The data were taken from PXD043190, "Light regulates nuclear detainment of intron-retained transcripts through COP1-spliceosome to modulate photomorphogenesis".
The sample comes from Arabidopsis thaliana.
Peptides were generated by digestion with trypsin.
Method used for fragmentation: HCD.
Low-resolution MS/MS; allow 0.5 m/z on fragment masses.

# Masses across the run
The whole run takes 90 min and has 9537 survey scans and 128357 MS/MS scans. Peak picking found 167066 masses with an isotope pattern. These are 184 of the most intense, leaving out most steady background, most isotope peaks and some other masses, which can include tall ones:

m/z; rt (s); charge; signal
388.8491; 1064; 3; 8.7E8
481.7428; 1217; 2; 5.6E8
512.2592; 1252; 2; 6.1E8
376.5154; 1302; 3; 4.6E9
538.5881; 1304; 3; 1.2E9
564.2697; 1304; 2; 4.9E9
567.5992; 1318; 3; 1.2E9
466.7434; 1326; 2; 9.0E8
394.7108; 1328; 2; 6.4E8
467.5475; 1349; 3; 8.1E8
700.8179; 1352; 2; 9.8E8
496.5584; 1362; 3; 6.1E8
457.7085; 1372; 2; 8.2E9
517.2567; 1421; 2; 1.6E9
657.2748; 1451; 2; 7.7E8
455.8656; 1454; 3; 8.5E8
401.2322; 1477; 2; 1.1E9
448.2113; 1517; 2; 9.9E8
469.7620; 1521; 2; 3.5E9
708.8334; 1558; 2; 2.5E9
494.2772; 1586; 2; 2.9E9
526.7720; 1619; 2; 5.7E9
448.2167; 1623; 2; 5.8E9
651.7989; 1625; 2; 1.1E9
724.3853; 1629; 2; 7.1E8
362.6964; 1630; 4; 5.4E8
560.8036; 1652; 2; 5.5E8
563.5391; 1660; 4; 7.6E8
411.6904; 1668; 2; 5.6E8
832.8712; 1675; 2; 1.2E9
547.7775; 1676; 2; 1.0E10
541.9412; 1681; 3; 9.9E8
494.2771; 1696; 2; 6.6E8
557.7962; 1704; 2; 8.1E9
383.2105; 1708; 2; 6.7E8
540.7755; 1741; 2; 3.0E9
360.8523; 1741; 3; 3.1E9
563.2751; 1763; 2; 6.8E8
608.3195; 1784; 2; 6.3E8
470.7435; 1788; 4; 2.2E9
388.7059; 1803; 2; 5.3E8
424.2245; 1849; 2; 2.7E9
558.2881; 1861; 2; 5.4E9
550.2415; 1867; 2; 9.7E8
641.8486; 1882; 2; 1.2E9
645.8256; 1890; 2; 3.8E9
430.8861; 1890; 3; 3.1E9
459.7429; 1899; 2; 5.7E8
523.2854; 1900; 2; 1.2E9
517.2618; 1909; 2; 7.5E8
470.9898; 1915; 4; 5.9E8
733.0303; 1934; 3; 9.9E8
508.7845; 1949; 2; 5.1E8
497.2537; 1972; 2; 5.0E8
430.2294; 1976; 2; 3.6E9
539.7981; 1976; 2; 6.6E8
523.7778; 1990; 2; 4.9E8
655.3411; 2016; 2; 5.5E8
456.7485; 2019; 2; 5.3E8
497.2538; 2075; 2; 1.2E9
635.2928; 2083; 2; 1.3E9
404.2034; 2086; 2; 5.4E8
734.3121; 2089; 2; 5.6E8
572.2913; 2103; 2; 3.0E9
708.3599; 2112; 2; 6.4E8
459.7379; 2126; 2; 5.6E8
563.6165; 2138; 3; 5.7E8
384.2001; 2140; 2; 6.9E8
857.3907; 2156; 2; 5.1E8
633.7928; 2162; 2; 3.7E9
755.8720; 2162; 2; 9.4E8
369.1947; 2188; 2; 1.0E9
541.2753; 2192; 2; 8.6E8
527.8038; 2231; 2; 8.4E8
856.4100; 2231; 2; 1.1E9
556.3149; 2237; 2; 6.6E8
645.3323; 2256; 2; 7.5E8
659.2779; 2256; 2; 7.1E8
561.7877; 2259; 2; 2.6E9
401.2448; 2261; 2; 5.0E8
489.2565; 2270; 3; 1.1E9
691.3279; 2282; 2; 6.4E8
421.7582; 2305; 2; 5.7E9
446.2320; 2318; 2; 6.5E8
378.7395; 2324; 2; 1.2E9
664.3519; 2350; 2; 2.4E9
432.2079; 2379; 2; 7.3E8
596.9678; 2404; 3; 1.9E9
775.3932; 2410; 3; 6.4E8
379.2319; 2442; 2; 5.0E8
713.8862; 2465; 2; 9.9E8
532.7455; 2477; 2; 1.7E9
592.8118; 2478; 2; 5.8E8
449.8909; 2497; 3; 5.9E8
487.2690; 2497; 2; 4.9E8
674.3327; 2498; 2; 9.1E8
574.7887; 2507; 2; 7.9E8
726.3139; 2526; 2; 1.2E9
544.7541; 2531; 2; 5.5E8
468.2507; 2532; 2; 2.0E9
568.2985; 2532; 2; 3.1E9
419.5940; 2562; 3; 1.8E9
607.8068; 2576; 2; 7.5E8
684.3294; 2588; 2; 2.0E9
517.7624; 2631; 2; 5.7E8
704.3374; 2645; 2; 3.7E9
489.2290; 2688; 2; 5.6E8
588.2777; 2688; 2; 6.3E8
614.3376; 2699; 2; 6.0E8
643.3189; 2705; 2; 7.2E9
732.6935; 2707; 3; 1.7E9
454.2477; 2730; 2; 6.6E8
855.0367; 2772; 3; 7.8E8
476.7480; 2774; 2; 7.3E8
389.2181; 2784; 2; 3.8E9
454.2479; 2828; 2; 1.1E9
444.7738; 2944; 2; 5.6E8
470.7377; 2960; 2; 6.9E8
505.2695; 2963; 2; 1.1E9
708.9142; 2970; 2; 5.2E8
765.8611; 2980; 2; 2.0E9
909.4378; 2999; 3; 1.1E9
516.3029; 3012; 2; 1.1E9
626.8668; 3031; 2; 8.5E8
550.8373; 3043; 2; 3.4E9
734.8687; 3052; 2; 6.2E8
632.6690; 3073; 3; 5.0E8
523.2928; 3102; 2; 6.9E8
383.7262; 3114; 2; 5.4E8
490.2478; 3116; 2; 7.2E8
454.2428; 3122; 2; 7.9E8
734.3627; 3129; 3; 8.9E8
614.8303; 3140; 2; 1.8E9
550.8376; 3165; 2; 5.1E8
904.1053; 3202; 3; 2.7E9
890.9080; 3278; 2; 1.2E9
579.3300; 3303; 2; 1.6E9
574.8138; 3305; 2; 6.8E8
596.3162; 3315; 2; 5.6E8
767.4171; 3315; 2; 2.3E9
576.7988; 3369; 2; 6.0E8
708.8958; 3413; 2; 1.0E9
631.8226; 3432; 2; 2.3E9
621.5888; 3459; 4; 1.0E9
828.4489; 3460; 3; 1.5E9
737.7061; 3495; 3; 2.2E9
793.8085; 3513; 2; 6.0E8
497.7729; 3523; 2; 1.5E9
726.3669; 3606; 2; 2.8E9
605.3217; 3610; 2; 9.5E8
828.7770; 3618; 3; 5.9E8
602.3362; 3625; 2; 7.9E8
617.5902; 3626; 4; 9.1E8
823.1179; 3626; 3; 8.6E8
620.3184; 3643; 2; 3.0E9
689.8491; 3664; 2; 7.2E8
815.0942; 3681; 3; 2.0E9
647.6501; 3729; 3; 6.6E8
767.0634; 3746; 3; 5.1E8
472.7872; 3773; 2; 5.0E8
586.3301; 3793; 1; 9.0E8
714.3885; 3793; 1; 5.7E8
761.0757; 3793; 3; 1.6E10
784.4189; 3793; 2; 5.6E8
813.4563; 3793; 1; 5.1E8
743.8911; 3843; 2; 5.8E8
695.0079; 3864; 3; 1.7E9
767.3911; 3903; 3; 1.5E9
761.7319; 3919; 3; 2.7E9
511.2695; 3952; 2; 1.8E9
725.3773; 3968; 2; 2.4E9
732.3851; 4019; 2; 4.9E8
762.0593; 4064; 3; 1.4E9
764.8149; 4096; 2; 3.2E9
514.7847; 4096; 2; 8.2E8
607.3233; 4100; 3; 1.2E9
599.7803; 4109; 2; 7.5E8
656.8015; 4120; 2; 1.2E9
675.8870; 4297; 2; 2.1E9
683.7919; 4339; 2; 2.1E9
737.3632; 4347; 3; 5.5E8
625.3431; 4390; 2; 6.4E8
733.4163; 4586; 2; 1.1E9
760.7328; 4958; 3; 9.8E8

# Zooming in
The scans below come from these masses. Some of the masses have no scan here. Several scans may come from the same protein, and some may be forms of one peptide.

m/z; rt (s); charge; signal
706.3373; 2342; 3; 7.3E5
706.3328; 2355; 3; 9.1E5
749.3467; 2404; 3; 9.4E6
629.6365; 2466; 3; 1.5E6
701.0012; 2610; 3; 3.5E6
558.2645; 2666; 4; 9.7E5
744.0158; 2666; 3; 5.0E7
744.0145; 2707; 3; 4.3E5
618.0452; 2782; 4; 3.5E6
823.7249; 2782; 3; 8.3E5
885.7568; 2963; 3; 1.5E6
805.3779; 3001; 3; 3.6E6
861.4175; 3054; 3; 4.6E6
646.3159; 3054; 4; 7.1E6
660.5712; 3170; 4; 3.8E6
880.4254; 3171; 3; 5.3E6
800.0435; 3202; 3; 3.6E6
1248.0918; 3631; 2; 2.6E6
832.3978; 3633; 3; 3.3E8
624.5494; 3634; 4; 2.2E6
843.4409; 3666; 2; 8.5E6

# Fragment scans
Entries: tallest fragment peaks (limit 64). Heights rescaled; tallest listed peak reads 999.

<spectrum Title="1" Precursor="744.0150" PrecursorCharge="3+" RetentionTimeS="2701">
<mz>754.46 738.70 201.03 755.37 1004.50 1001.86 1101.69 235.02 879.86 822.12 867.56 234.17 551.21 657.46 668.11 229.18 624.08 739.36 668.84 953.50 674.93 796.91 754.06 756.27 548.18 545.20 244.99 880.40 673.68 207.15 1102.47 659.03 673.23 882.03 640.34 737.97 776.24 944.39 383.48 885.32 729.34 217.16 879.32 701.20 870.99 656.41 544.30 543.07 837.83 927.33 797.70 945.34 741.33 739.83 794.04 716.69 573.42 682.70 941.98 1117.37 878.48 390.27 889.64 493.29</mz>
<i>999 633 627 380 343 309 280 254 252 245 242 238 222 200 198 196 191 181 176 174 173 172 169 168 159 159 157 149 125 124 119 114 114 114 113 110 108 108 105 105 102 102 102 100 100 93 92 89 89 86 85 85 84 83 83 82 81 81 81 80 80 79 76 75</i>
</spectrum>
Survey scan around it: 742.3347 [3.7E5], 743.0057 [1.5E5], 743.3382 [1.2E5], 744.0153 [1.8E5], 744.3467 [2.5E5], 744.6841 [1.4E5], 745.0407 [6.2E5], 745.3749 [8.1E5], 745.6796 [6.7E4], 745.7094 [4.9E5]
Fragment ions: 234.17 y2, 657.46 y5, 754.46 y6, 867.56 y7, 1004.50 y8, 1101.69 y9, 551.21 y9++, 729.34 y12++, 822.12 y14++, 879.86 y15++, 944.39 y16++, 1001.86 y17++, 229.18 b2, 682.70 b12++, 493.29 b13+++, 217.16 y2-NH3, 640.34 y5-NH3, 201.03 a2, 755.37 y6 13C
Possible sequences:
#1 EVDEDGKEINPHIPEYMSK, probability 99%

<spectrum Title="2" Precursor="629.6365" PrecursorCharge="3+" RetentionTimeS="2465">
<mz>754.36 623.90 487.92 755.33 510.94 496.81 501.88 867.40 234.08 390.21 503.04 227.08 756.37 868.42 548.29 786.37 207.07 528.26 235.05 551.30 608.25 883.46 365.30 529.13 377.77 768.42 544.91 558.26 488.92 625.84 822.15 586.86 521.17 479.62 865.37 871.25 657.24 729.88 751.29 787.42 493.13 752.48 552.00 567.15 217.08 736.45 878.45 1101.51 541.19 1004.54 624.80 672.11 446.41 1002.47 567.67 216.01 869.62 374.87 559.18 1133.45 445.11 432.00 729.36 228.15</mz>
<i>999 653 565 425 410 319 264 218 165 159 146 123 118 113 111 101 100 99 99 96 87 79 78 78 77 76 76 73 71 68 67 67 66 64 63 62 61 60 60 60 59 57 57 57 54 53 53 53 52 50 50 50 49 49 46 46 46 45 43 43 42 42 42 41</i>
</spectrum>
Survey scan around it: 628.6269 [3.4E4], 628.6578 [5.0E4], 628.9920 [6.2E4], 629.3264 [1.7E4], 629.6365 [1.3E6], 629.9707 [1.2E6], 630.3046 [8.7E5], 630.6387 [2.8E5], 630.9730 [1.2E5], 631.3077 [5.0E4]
Against scan 1, this peptide measures about 343.14 Da lighter. Shared peaks include scan 1's y5, y6, y7, y8, y9, y9++, y12++ and y14++. Shifted by that mass, divided by the ion's charge: scan 1's b12++ to 510.94 (b9++ here).
Fragment ions: 234.08 y2, 365.30 y3, 528.26 y4, 657.24 y5, 754.36 y6, 377.77 y6++, 867.40 y7, 1004.54 y8, 1101.51 y9, 551.30 y9++, 608.25 y10++, 729.36 y12++, 822.15 y14++, 548.29 y14+++, 786.37 b7, 883.46 b8, 510.94 b9++, 227.08 b2-H2O, 541.19 b5-H2O, 768.42 b7-H2O, 865.37 b8-H2O, 1002.47 b9-H2O, 501.88 b9-H2O++, 623.90 precursor-H2O+++, 755.33 y6 13C, 787.42 b7 13C, 868.42 y7 13C
Possible sequences:
#1 EDGKEINPHIPEYMSK, probability 99%

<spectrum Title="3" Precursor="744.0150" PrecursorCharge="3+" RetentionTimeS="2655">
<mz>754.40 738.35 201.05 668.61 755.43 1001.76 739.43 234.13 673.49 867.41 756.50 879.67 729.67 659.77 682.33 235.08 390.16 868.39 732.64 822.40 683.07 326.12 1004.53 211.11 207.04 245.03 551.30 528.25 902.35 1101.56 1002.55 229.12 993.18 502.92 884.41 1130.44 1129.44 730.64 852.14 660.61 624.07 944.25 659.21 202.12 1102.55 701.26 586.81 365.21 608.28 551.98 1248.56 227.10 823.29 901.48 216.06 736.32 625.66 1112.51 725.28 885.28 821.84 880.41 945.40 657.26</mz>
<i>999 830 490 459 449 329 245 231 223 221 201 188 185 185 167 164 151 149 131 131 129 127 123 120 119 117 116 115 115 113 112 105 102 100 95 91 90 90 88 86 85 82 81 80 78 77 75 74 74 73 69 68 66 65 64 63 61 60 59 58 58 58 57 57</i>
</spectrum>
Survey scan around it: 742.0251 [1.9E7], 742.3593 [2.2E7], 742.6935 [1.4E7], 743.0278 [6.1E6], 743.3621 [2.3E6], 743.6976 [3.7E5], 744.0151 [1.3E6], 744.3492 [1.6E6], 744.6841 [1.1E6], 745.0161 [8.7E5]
Same precursor as scan 1. The peaks in common include that scan's y8, y9, y9++, y12++, y14++, y15++, y16++ and y17++.
Fragment ions: 234.13 y2, 365.21 y3, 528.25 y4, 657.26 y5, 754.40 y6, 867.41 y7, 1004.53 y8, 502.92 y8++, 1101.56 y9, 551.30 y9++, 608.28 y10++, 729.67 y12++, 822.40 y14++, 879.67 y15++, 586.81 y15+++, 944.25 y16++, 1001.76 y17++, 701.26 y18+++, 229.12 b2, 902.35 b8, 1129.44 b10, 682.33 b12++, 852.14 b15++, 216.06 y2-H2O, 736.32 y6-H2O, 211.11 b2-H2O, 326.12 b3-H2O, 884.41 b8-H2O, 1112.51 b10-NH3, 673.49 b12-H2O++, 201.05 a2, 738.35 precursor-H2O+++, 755.43 y6 13C, 868.39 y7 13C, 1102.55 y9 13C
Possible sequences:
#1 EVDEDGKEINPHIPEYMSK, probability 99%

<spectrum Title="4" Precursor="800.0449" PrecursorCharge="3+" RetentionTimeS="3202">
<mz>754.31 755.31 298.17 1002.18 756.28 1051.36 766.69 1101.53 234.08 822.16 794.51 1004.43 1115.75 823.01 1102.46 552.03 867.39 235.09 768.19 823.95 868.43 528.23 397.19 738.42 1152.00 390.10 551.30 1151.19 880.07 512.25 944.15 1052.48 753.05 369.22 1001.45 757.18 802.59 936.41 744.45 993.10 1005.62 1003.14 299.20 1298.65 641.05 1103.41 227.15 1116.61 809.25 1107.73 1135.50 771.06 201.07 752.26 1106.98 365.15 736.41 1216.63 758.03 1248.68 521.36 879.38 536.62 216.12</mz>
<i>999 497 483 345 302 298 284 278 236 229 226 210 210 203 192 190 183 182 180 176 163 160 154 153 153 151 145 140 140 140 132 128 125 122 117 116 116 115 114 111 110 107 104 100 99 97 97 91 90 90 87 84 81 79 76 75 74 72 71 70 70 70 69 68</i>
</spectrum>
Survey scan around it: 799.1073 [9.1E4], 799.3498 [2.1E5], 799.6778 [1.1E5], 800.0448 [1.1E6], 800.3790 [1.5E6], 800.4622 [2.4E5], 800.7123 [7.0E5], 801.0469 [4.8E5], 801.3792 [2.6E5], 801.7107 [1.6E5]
Compared with scan 1, this peptide measures about 168.09 Da heavier. Recurring here: that scan's y7, y8, y9, y9++, y14++, y15++, y16++ and y17++. Shifted by that mass: scan 1's b2 to 397.19 (b4 here).
Fragment ions: 234.08 y2, 365.15 y3, 528.23 y4, 754.31 y6, 867.39 y7, 1004.43 y8, 1101.53 y9, 551.30 y9++, 822.16 y14++, 879.38 y15++, 944.15 y16++, 1001.45 y17++, 1051.36 y18++, 1115.75 y19++, 1151.19 y20++, 298.17 b3, 397.19 b4, 512.25 b5, 936.41 b17++, 216.12 y2-H2O, 736.41 y6-H2O, 369.22 a4, 755.31 y6 13C, 1005.62 y8 13C, 1102.46 y9 13C
Possible sequences:
#1 PAEVDEDGKEINPHIPEYMSK, probability 99%

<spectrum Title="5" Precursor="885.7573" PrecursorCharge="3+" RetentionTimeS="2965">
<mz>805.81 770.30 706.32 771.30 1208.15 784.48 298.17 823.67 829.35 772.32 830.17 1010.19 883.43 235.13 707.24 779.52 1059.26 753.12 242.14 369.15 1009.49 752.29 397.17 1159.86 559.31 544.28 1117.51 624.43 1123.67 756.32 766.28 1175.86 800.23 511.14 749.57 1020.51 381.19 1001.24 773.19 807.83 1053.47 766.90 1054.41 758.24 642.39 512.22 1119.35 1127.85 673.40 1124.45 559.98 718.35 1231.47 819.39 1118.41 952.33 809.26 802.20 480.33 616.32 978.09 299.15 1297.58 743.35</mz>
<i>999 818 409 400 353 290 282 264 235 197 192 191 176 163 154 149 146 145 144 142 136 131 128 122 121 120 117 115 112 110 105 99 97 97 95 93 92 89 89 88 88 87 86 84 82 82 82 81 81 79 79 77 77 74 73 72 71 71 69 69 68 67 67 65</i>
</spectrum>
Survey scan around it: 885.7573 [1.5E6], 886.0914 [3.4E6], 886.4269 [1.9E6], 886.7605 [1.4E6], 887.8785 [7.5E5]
Fragment ions: 381.19 y3, 544.28 y4, 770.30 y6, 883.43 y7, 1020.51 y8, 1117.51 y9, 559.31 y9++, 1231.47 y10, 616.32 y10++, 952.33 y16++, 1009.49 y17++, 1059.26 y18++, 706.32 y18+++, 1123.67 y19++, 749.57 y19+++, 805.81 y21+++, 242.14 b3, 752.29 y6-H2O, 673.40 y5 or y17+++, 771.30 y6 13C, 1118.41 y9 13C
Possible sequences:
#1 GLAPAEVDEDGKEINPHIPEYM[+15.9949]SK, probability 99%

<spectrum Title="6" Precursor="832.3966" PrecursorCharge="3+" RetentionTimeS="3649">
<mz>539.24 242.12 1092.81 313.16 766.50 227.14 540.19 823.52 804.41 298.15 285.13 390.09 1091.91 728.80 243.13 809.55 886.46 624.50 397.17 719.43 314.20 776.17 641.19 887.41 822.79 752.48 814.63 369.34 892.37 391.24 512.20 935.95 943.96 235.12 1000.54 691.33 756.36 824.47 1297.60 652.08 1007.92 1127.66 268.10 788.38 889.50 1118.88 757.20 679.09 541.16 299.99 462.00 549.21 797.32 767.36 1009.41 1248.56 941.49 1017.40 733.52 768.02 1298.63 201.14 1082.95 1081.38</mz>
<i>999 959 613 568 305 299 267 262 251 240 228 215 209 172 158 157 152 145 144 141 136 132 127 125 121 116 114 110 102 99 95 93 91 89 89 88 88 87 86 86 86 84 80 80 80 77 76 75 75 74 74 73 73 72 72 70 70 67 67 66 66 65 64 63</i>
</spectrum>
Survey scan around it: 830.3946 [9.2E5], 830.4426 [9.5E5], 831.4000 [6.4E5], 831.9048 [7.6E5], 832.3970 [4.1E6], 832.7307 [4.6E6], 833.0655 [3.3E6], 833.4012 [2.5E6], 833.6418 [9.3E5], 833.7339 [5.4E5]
Fragment ions: 539.24 y4, 886.46 y7, 1000.54 y8, 1007.92 y17++, 1127.66 y20++, 242.12 b3, 313.16 y2 or b4, 1091.91 y19++ or b21++, 540.19 y4 13C
Possible sequences:
#1 AGLAPAEVDEDGKEINPHIPEYM, probability 90%

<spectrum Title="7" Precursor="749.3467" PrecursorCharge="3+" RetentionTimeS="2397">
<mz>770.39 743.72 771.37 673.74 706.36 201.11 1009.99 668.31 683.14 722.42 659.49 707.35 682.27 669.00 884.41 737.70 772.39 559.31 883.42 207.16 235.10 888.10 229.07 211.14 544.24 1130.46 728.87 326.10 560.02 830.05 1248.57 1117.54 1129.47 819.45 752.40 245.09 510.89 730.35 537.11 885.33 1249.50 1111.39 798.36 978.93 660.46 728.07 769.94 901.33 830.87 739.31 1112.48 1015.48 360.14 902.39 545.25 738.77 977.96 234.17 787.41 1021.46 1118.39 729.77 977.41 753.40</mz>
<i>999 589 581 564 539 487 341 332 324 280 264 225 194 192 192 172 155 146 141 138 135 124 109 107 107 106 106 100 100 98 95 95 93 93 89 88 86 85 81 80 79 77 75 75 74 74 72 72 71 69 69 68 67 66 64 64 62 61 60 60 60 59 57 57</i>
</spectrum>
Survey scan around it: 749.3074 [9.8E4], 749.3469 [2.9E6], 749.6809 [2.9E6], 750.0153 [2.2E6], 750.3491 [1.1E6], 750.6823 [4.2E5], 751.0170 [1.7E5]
Relative to scan 1, this peptide measures about 16.00 Da heavier. Shared peaks include that scan's b2, b12++ and y2. Shifted by that mass, divided by the ion's charge: scan 1's y6 to 770.39, y7 to 883.42, y9 to 1117.54, y9++ to 559.31, y12++ to 737.70.
Fragment ions: 234.17 y2, 544.24 y4, 770.39 y6, 883.42 y7, 510.89 y8++, 1117.54 y9, 559.31 y9++, 737.70 y12++, 830.05 y14++, 706.36 y18+++, 229.07 b2, 902.39 b8, 1015.48 b9, 1129.47 b10, 682.27 b12++, 739.31 b13++, 787.41 b14++, 752.40 y6-H2O, 211.14 b2-H2O, 326.10 b3-H2O, 884.41 b8-H2O, 201.11 a2, 743.72 precursor-H2O+++, 771.37 y6 13C, 1118.39 y9 13C
Possible sequences:
#1 EVDEDGKEINPHIPEYM[+15.9949]SK, probability 99%

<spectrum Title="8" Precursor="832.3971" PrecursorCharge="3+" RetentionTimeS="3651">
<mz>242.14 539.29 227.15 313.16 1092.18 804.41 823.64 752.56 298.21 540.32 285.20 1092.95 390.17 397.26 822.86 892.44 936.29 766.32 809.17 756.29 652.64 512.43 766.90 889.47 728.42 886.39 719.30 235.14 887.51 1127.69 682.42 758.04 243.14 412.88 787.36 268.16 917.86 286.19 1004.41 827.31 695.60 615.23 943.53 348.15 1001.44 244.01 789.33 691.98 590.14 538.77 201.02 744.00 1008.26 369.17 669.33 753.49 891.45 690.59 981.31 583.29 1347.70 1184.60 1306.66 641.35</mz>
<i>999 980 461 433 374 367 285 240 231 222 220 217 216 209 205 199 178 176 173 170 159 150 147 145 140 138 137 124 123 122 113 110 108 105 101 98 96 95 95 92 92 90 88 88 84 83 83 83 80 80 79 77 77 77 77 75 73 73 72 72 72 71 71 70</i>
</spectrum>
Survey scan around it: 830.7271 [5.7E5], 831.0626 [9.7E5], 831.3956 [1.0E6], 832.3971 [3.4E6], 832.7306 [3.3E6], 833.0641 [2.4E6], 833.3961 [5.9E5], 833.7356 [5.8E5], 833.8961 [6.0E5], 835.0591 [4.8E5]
Same precursor as scan 6 and at about the same time. Recurring here: scan 6's b3, y4, y7, y17++ and y20++.
Fragment ions: 313.16 y2, 539.29 y4, 789.33 y6, 886.39 y7, 943.53 y16++, 1008.26 y17++, 1127.69 y20++, 242.14 b3, 691.98 b14++, 285.20 a4, 728.42 y19+++ or b21+++, 1092.18 y19++ or b21++, 540.32 y4 13C
Possible sequences:
#1 AGLAPAEVDEDGKEINPHIPEYM, probability 90%

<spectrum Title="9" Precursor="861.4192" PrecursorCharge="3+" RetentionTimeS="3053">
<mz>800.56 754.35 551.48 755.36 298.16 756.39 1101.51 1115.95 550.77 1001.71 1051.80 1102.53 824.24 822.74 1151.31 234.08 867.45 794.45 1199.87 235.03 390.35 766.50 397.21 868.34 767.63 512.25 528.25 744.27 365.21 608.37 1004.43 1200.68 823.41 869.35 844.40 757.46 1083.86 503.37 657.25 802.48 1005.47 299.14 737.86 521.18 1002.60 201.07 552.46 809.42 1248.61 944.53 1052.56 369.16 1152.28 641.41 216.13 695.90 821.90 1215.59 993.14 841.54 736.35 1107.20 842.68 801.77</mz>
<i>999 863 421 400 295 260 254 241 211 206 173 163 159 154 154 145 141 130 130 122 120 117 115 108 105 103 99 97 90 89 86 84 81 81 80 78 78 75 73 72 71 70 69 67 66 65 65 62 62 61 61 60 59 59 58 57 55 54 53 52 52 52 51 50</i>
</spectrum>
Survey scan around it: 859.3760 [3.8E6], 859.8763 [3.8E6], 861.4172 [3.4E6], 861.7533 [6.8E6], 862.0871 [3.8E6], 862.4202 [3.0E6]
Relative to scan 4, this peptide measures about 184.12 Da heavier. The peaks in common include that scan's y7, y8, y9, y9++, y14++, y17++, y19++ and y20++.
Fragment ions: 234.08 y2, 365.21 y3, 528.25 y4, 657.25 y5, 754.35 y6, 867.45 y7, 1004.43 y8, 1101.51 y9, 551.48 y9++, 1215.59 y10, 608.37 y10++, 821.90 y14++, 1001.71 y17++, 1115.95 y19++, 744.27 y19+++, 1151.31 y20++, 1199.87 y21++, 216.13 y2-H2O, 736.35 y6-H2O, 755.36 y6 13C, 1102.53 y9 13C
Possible sequences:
#1 LAPAEVDEDGKEINPHIPEYMSK, probability 99%

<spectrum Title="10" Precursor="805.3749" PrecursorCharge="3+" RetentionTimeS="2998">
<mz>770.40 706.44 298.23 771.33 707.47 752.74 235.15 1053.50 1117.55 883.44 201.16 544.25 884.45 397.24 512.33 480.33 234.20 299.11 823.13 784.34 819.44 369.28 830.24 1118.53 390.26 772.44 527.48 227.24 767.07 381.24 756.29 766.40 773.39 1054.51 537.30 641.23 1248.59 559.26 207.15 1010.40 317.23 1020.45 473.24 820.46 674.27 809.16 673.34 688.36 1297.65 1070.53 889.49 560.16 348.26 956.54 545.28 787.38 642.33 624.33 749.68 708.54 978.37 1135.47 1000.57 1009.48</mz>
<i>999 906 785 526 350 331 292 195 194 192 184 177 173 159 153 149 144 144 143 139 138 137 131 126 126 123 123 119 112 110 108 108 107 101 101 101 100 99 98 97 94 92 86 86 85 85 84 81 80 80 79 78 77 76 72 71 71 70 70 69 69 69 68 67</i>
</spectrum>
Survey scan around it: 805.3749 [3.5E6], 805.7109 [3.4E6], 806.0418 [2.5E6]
Against scan 4, the neutral mass is about 15.99 Da heavier. Recurring here: that scan's b3, b4, b5 and y2. Moved by the same mass: that scan's y3 to 381.24, y4 to 544.25, y6 to 770.40, y7 to 883.44, y8 to 1020.45.
Fragment ions: 234.20 y2, 381.24 y3, 544.25 y4, 673.34 y5, 770.40 y6, 883.44 y7, 1020.45 y8, 1117.55 y9, 559.26 y9++, 830.24 y14++, 1009.48 y17++, 706.44 y18+++, 749.68 y19+++, 298.23 b3, 397.24 b4, 512.33 b5, 641.23 b6, 756.29 b7, 1070.53 b10, 1297.65 b12, 766.40 b14++, 823.13 b15++, 1000.57 y17-H2O++, 1053.50 b10-NH3, 369.28 a4, 545.28 y4 13C, 771.33 y6 13C, 1054.51 b10-NH3 13C, 1118.53 y9 13C
Possible sequences:
#1 PAEVDEDGKEINPHIPEYM[+15.9949]SK, probability 99%

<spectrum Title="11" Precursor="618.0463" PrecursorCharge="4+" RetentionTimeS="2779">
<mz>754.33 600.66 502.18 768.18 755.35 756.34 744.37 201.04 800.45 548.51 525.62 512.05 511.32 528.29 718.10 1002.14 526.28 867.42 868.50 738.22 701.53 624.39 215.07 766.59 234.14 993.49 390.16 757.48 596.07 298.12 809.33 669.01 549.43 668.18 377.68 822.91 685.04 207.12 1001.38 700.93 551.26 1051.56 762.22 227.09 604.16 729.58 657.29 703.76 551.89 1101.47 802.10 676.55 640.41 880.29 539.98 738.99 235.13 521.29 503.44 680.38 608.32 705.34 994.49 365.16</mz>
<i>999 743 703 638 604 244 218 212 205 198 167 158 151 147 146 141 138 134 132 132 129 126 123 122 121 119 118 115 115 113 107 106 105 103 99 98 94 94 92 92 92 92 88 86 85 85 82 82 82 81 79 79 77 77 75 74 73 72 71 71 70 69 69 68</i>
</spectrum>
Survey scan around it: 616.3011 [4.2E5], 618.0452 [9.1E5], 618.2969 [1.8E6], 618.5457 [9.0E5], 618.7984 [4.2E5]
Compared with scan 4, this peptide measures about 71.04 Da heavier. Recurring here: that scan's y2, y3, y4, y6, y7, y9, y9++ and y17++.
Fragment ions: 234.14 y2, 365.16 y3, 528.29 y4, 657.29 y5, 754.33 y6, 377.68 y6++, 867.42 y7, 1101.47 y9, 551.26 y9++, 608.32 y10++, 729.58 y12++, 548.51 y14+++, 1001.38 y17++, 668.18 y17+++, 768.18 y20+++, 685.04 b13++, 802.10 b15++, 809.33 b8-H2O, 755.35 y6 13C
Possible sequences:
#1 APAEVDEDGKEINPHIPEYMSK, probability 99%

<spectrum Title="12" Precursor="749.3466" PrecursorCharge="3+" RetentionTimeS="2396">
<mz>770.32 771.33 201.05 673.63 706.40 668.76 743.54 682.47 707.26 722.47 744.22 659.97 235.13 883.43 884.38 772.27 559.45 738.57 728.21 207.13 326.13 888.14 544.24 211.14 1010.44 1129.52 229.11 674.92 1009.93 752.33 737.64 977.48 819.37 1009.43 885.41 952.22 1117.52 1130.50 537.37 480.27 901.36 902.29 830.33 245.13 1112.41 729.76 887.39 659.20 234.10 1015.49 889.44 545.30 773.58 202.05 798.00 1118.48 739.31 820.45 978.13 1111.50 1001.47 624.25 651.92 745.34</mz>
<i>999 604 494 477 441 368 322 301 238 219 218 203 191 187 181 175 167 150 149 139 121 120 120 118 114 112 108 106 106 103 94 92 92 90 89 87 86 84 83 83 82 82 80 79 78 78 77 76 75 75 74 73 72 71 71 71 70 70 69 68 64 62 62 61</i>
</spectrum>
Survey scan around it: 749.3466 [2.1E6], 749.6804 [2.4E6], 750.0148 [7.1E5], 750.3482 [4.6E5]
Same precursor as scan 7 and at about the same time. Shared peaks include scan 7's y4, y6, y7, y9, y9++, y12++, y14++ and y18+++.
Fragment ions: 234.10 y2, 544.24 y4, 770.32 y6, 883.43 y7, 1117.52 y9, 559.45 y9++, 737.64 y12++, 830.33 y14++, 887.39 y15++, 952.22 y16++, 1009.93 y17++, 706.40 y18+++, 229.11 b2, 902.29 b8, 1015.49 b9, 1129.52 b10, 682.47 b12++, 752.33 y6-H2O, 211.14 b2-H2O, 326.13 b3-H2O, 1111.50 b10-H2O, 1112.41 b10-NH3, 201.05 a2, 743.54 precursor-H2O+++, 771.33 y6 13C, 1118.48 y9 13C, 1130.50 b10 13C
Possible sequences:
#1 EVDEDGKEINPHIPEYM[+15.9949]SK, probability 99%

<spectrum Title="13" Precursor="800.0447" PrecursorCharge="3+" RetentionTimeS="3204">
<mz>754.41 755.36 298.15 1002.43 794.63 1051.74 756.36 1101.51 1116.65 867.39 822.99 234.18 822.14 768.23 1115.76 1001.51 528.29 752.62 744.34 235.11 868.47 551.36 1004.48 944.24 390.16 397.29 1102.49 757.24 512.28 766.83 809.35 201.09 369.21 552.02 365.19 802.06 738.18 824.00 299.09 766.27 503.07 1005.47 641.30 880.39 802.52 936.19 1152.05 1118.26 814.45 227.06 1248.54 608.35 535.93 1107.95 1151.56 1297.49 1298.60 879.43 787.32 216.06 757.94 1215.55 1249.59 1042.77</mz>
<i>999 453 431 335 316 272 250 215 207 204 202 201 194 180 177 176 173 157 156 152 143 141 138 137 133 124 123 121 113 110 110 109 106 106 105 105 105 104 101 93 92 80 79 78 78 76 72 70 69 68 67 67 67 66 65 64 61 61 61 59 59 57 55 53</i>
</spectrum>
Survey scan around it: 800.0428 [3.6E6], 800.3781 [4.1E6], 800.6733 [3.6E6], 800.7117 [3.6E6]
The same precursor as scan 4 and at about the same time. Shared peaks include scan 4's y8, y9, y9++, y14++, y15++, y16++, y17++ and y19++.
Fragment ions: 234.18 y2, 365.19 y3, 528.29 y4, 754.41 y6, 867.39 y7, 1004.48 y8, 503.07 y8++, 1101.51 y9, 551.36 y9++, 1215.55 y10, 608.35 y10++, 822.14 y14++, 879.43 y15++, 944.24 y16++, 1001.51 y17++, 1115.76 y19++, 744.34 y19+++, 298.15 b3, 397.29 b4, 512.28 b5, 641.30 b6, 535.93 b10++, 1297.49 b12, 766.83 b14++, 822.99 b15++, 936.19 b17++, 216.06 y2-H2O, 369.21 a4, 755.36 y6 13C, 868.47 y7 13C, 1005.47 y8 13C, 1102.49 y9 13C, 1298.60 b12 13C
Possible sequences:
#1 PAEVDEDGKEINPHIPEYMSK, probability 99%

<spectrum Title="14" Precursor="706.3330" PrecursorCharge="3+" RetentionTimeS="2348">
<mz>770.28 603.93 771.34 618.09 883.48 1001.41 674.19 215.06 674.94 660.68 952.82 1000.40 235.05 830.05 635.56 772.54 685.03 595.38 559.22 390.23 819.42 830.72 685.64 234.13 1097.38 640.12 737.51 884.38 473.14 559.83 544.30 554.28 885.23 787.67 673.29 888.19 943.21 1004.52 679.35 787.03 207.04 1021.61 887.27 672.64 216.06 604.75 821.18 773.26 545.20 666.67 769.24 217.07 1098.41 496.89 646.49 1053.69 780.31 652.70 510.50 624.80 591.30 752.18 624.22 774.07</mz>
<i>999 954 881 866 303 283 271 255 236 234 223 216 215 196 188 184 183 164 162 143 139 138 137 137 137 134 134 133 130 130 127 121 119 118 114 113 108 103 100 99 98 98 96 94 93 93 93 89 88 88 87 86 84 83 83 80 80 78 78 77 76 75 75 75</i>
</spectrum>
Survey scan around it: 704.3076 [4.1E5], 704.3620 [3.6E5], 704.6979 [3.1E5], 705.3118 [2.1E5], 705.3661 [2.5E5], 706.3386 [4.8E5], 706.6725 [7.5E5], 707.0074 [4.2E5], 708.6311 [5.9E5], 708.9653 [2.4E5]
Compared with scan 12, this peptide measures about 129.04 Da lighter. Recurring here: that scan's y2, y4, y6, y7, y9++, y12++ and y14++. Shifted by that mass, divided by the ion's charge: scan 12's b8 to 773.26 (b7 here), b10 to 1000.40 (b9 here), b12++ to 618.09 (b11++ here).
Fragment ions: 234.13 y2, 544.30 y4, 673.29 y5, 770.28 y6, 883.48 y7, 559.22 y9++, 737.51 y12++, 830.05 y14++, 215.06 b2, 773.26 b7, 1000.40 b9, 1097.38 b10, 618.09 b11++, 674.19 b12++, 787.67 b14++, 752.18 y6-H2O, 884.38 y7 13C, 1098.41 b10 13C
Possible sequences:
#1 VDEDGKEINPHIPEYM[+15.9949]SK, probability 99%

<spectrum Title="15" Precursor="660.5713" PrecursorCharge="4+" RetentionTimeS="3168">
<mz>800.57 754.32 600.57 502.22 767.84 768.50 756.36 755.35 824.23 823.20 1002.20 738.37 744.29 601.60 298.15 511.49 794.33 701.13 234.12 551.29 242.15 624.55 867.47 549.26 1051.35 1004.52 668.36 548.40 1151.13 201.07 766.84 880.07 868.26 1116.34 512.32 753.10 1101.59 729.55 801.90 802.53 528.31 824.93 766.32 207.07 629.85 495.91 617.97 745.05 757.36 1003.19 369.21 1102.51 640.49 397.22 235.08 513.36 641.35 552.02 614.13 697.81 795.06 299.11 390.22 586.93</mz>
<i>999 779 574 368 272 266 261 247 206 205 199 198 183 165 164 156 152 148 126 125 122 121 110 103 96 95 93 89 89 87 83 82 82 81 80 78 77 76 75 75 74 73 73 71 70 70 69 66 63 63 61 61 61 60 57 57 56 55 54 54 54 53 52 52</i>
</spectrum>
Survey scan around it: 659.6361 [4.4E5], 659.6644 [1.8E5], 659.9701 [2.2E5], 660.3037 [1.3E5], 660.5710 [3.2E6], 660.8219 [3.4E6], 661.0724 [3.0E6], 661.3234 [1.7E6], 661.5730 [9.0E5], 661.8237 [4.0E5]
Relative to scan 5, this peptide measures about 15.99 Da lighter. Shared peaks include scan 5's b3. Moved by the same mass: scan 5's y4 to 528.31, y6 to 754.32, y7 to 867.47, y8 to 1004.52, y9 to 1101.59.
Fragment ions: 234.12 y2, 528.31 y4, 754.32 y6, 867.47 y7, 1004.52 y8, 1101.59 y9, 551.29 y9++, 729.55 y12++, 548.40 y14+++, 668.36 y17+++, 1051.35 y18++, 701.13 y18+++, 744.29 y19+++, 1151.13 y20++, 767.84 y20+++, 242.15 b3, 755.35 y6 13C, 1102.51 y9 13C
Possible sequences:
#1 GLAPAEVDEDGKEINPHIPEYMSK, probability 99%

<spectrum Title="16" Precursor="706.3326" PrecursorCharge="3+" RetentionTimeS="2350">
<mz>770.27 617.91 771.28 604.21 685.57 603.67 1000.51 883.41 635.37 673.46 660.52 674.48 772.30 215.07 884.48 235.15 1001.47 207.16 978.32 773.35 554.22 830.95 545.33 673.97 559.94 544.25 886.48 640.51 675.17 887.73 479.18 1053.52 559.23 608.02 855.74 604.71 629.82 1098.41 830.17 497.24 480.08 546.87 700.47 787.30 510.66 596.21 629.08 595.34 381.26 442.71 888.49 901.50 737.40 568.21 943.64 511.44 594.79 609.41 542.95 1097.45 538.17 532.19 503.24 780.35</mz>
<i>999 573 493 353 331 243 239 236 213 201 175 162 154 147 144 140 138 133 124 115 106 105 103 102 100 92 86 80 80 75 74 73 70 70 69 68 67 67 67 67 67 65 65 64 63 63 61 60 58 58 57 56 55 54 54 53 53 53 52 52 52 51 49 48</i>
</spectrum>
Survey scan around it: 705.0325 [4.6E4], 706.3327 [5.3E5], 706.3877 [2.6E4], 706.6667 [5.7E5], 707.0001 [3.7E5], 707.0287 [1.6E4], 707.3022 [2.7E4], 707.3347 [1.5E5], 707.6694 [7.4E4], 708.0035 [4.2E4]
The same precursor as scan 14 and at about the same time. The peaks in common include scan 14's b10, b11++, b14++, y4, y6, y7, y9++ and y12++.
Fragment ions: 381.26 y3, 544.25 y4, 770.27 y6, 883.41 y7, 559.23 y9++, 737.40 y12++, 635.37 y16+++, 215.07 b2, 886.48 b8, 1000.51 b9, 1097.45 b10, 617.91 b11++, 787.30 b14++, 771.28 y6 13C, 884.48 y7 13C, 1001.47 b9 13C
Possible sequences:
#1 VDEDGKEINPHIPEYM[+15.9949]SK, probability 99%

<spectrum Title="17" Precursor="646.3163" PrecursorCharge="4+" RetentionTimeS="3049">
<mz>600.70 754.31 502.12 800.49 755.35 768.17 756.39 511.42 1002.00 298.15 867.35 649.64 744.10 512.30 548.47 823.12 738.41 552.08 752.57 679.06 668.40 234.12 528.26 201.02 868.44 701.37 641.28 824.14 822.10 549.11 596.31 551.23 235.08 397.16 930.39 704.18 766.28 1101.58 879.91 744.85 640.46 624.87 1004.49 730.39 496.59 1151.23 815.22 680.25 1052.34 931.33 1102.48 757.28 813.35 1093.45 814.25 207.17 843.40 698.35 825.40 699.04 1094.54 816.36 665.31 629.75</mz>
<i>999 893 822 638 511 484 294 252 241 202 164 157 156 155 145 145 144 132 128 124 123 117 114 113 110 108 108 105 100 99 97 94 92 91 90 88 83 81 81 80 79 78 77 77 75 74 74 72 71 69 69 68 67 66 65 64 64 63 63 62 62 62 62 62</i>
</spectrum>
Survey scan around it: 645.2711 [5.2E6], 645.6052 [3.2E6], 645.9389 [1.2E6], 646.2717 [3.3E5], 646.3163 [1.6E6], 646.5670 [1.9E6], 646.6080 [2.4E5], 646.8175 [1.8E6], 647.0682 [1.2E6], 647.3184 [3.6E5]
Same neutral mass as scan 9, at another charge and at about the same time. The peaks in common include scan 9's y6, y7, y8, y9, y9++, y14++, y19+++ and y20++.
Fragment ions: 234.12 y2, 528.26 y4, 754.31 y6, 867.35 y7, 1004.49 y8, 1101.58 y9, 551.23 y9++, 822.10 y14++, 548.47 y14+++, 879.91 y15++, 629.75 y16+++, 701.37 y18+++, 744.10 y19+++, 1151.23 y20++, 768.17 y20+++, 800.49 y21+++, 825.40 b8, 668.40 a7 or y17+++, 755.35 y6 13C, 868.44 y7 13C, 1102.48 y9 13C
Possible sequences:
#1 LAPAEVDEDGKEINPHIPEYMSK, probability 99%

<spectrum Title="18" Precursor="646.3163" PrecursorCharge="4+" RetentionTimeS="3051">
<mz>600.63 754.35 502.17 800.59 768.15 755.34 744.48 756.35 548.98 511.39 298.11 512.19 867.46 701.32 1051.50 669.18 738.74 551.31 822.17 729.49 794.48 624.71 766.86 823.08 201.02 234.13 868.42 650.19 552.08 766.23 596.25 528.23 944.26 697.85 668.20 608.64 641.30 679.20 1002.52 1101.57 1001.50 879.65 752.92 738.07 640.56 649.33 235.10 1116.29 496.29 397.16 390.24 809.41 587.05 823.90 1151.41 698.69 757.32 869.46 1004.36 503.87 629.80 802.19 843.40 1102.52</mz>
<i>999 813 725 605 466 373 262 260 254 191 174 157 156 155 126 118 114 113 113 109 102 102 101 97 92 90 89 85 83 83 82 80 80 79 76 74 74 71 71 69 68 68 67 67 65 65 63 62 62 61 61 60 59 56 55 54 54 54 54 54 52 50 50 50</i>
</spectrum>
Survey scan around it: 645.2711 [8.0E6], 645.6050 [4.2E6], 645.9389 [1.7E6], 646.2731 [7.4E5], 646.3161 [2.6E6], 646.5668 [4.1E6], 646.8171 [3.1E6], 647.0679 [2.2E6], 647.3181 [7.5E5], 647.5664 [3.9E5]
The same precursor as scan 17 and at about the same time. The peaks in common include that scan's y7, y8, y9, y9++, y14++, y15++, y18+++ and y20+++.
Fragment ions: 234.13 y2, 528.23 y4, 754.35 y6, 867.46 y7, 1004.36 y8, 1101.57 y9, 551.31 y9++, 729.49 y12++, 822.17 y14++, 879.65 y15++, 944.26 y16++, 1001.50 y17++, 701.32 y18+++, 768.15 y20+++, 755.34 y6 13C, 868.42 y7 13C, 1102.52 y9 13C
Possible sequences:
#1 LAPAEVDEDGKEINPHIPEYMSK, probability 99%

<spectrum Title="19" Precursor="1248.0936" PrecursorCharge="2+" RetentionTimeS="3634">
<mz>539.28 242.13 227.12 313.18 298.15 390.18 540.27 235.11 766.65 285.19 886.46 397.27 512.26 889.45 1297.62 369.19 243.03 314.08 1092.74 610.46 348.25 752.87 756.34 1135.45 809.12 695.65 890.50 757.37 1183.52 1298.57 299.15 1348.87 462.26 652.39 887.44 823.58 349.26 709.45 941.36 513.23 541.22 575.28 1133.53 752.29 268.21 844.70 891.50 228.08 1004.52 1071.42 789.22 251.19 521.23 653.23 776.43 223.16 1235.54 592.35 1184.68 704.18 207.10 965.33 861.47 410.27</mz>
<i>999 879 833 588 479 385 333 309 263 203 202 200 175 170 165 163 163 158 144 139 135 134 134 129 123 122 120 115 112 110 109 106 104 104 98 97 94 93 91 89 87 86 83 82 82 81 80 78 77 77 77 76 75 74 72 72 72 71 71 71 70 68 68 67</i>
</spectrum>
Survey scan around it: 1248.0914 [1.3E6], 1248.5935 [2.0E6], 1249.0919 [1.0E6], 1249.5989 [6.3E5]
Same neutral mass as scan 8, at another charge and at about the same time. Shared peaks include that scan's b3, y2, y4 and y7.
Fragment ions: 313.18 y2, 539.28 y4, 652.39 y5, 886.46 y7, 242.13 b3, 410.27 b5, 610.46 b7, 709.45 b8, 521.23 y4-H2O, 592.35 b7-H2O, 1235.54 b13-H2O, 285.19 a4, 540.27 y4 13C, 887.44 y7 13C
Possible sequences:
#1 AGLAPAEVDEDGKEINPHIPEYM, probability 90%

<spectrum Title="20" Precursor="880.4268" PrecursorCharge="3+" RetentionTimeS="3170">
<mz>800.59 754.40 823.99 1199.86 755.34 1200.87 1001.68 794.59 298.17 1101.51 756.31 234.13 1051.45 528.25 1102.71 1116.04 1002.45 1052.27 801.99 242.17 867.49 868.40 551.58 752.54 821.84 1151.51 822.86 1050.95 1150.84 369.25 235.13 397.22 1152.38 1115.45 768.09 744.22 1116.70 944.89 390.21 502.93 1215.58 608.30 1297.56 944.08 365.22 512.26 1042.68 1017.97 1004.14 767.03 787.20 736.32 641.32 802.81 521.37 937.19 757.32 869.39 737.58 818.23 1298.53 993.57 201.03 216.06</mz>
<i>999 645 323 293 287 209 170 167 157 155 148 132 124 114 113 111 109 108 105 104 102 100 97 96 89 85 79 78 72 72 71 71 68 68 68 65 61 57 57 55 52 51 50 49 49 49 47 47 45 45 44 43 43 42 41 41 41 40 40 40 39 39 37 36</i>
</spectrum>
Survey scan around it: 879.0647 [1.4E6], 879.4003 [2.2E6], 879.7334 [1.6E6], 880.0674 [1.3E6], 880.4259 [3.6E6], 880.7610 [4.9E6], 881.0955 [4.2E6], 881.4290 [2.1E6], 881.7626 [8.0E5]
The same neutral mass as scan 15, in a different charge state and at about the same time. Recurring here: that scan's y2, y4, y6, y7, y9, y9++, y18++ and y20++.
Fragment ions: 234.13 y2, 365.22 y3, 528.25 y4, 754.40 y6, 867.49 y7, 502.93 y8++, 1101.51 y9, 551.58 y9++, 1215.58 y10, 608.30 y10++, 821.84 y14++, 1001.68 y17++, 1051.45 y18++, 1115.45 y19++, 1151.51 y20++, 1199.86 y21++, 823.99 y22+++, 242.17 b3, 216.06 y2-H2O, 521.37 b6-H2O, 755.34 y6 13C, 1102.71 y9 13C
Possible sequences:
#1 GLAPAEVDEDGKEINPHIPEYMSK, probability 99%

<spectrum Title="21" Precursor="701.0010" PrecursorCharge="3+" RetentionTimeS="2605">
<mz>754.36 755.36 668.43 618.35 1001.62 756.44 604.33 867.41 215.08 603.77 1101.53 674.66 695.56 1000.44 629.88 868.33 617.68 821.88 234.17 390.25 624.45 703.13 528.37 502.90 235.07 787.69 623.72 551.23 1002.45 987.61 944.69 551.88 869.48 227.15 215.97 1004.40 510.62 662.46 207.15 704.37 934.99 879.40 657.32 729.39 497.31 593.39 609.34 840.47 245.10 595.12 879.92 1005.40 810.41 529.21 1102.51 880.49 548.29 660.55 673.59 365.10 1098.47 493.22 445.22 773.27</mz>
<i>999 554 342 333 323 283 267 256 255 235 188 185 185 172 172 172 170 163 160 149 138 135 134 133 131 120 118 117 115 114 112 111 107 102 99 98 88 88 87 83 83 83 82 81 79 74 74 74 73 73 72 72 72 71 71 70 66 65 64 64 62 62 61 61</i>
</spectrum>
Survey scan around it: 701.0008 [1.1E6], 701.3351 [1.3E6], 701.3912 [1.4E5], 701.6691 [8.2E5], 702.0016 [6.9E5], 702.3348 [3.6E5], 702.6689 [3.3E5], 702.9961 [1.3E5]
Relative to scan 16, this peptide measures about 15.99 Da lighter. Recurring here: that scan's b2, b9 and b14++. Moved by the same mass, divided by the ion's charge: scan 16's y3 to 365.10, y4 to 528.37, y6 to 754.36, y7 to 867.41, y9++ to 551.23.
Fragment ions: 234.17 y2, 365.10 y3, 528.37 y4, 657.32 y5, 754.36 y6, 867.41 y7, 1004.40 y8, 502.90 y8++, 1101.53 y9, 551.23 y9++, 729.39 y12++, 821.88 y14++, 548.29 y14+++, 879.40 y15++, 629.88 y16+++, 1001.62 y17++, 668.43 y17+++, 215.08 b2, 773.27 b7, 1000.44 b9, 674.66 b12++, 787.69 b14++, 755.36 y6 13C, 868.33 y7 13C, 1005.40 y8 13C, 1102.51 y9 13C
Possible sequences:
#1 VDEDGKEINPHIPEYMSK, probability 99%

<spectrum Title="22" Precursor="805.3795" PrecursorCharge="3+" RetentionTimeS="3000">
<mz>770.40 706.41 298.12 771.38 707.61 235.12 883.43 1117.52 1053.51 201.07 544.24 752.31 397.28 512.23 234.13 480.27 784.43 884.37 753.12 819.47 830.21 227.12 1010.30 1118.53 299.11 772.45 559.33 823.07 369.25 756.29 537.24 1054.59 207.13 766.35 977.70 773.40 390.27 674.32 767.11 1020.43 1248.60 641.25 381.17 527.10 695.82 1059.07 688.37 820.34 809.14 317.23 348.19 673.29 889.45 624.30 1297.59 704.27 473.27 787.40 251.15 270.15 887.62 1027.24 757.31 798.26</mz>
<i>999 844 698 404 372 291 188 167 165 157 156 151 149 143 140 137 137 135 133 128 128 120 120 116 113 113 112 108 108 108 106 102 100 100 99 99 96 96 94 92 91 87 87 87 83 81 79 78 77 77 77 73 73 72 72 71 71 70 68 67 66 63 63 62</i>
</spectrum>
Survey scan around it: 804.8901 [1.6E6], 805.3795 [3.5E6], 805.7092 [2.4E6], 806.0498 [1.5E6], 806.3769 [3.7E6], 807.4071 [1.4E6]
Same precursor as scan 10 and at about the same time. The peaks in common include that scan's y5, y6, y7, y8, y9, y9++, y14++ and y18+++.
Fragment ions: 234.13 y2, 381.17 y3, 544.24 y4, 673.29 y5, 770.40 y6, 883.43 y7, 1020.43 y8, 1117.52 y9, 559.33 y9++, 830.21 y14++, 887.62 y15++, 1059.07 y18++, 706.41 y18+++, 298.12 b3, 397.28 b4, 512.23 b5, 641.25 b6, 756.29 b7, 1297.59 b12, 766.35 b14++, 823.07 b15++, 752.31 y6-H2O, 270.15 a3, 369.25 a4, 771.38 y6 13C, 884.37 y7 13C, 1118.53 y9 13C
Possible sequences:
#1 PAEVDEDGKEINPHIPEYM[+15.9949]SK, probability 99%

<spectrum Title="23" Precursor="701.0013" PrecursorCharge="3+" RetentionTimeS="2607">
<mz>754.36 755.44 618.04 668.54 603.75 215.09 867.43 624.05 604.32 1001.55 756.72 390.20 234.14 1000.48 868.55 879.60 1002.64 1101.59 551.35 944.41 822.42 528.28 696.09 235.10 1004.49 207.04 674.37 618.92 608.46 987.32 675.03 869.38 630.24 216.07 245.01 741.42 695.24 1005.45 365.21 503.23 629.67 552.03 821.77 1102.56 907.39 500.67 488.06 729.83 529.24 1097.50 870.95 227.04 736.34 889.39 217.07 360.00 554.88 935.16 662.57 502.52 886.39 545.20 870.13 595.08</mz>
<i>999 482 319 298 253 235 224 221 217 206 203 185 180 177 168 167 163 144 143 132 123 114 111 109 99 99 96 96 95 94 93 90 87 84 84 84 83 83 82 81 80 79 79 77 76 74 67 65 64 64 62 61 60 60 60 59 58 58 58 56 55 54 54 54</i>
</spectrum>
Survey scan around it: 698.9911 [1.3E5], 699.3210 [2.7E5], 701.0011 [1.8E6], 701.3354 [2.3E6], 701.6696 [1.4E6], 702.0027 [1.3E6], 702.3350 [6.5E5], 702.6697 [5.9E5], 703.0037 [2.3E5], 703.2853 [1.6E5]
Same precursor as scan 21 and at about the same time. Recurring here: scan 21's y7, y8, y9, y9++, y12++, y15++, y16+++ and y17++.
Fragment ions: 234.14 y2, 365.21 y3, 528.28 y4, 754.36 y6, 867.43 y7, 1004.49 y8, 1101.59 y9, 551.35 y9++, 608.46 y10++, 729.83 y12++, 879.60 y15++, 944.41 y16++, 629.67 y16+++, 1001.55 y17++, 215.09 b2, 886.39 b8, 1000.48 b9, 500.67 b9++, 1097.50 b10, 618.04 b11++, 674.37 b12++, 736.34 y6-H2O, 695.24 precursor-H2O+++, 755.44 y6 13C, 1102.56 y9 13C
Possible sequences:
#1 VDEDGKEINPHIPEYMSK, probability 99%

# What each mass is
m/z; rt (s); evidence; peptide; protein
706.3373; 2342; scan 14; VDEDGKEINPHIPEYM[+15.9949]SK; SMP2
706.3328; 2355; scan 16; VDEDGKEINPHIPEYM[+15.9949]SK; SMP2
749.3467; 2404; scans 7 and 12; EVDEDGKEINPHIPEYM[+15.9949]SK; SMP2
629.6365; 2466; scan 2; EDGKEINPHIPEYMSK; SMP2
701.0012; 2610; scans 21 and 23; VDEDGKEINPHIPEYMSK; SMP2
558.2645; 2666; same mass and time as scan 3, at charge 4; EVDEDGKEINPHIPEYMSK; SMP2
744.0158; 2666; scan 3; EVDEDGKEINPHIPEYMSK; SMP2
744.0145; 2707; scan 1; EVDEDGKEINPHIPEYMSK; SMP2
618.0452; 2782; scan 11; APAEVDEDGKEINPHIPEYMSK; SMP2
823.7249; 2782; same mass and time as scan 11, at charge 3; APAEVDEDGKEINPHIPEYMSK; SMP2
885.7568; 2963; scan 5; GLAPAEVDEDGKEINPHIPEYM[+15.9949]SK; SMP2
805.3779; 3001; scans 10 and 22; PAEVDEDGKEINPHIPEYM[+15.9949]SK; SMP2
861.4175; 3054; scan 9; LAPAEVDEDGKEINPHIPEYMSK; SMP2
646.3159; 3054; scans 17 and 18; LAPAEVDEDGKEINPHIPEYMSK; SMP2
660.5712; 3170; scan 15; GLAPAEVDEDGKEINPHIPEYMSK; SMP2
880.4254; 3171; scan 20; GLAPAEVDEDGKEINPHIPEYMSK; SMP2
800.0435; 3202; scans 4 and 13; PAEVDEDGKEINPHIPEYMSK; SMP2
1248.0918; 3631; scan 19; AGLAPAEVDEDGKEINPHIPEYM; SMP2
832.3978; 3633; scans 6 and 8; AGLAPAEVDEDGKEINPHIPEYM; SMP2
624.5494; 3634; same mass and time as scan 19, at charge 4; AGLAPAEVDEDGKEINPHIPEYM; SMP2
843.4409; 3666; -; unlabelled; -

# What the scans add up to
- Scans 1, 2, 3, 4, 5, 6, 7, 8, 9, 10, 11, 12, 13, 14, 15, 16, 17, 18, 19, 20, 21, 22 and 23: 8 peptides of Pre-mRNA-splicing factor SLU7-B (SMP2, O23174). These scans cover residues 26-50 of its 536 residues.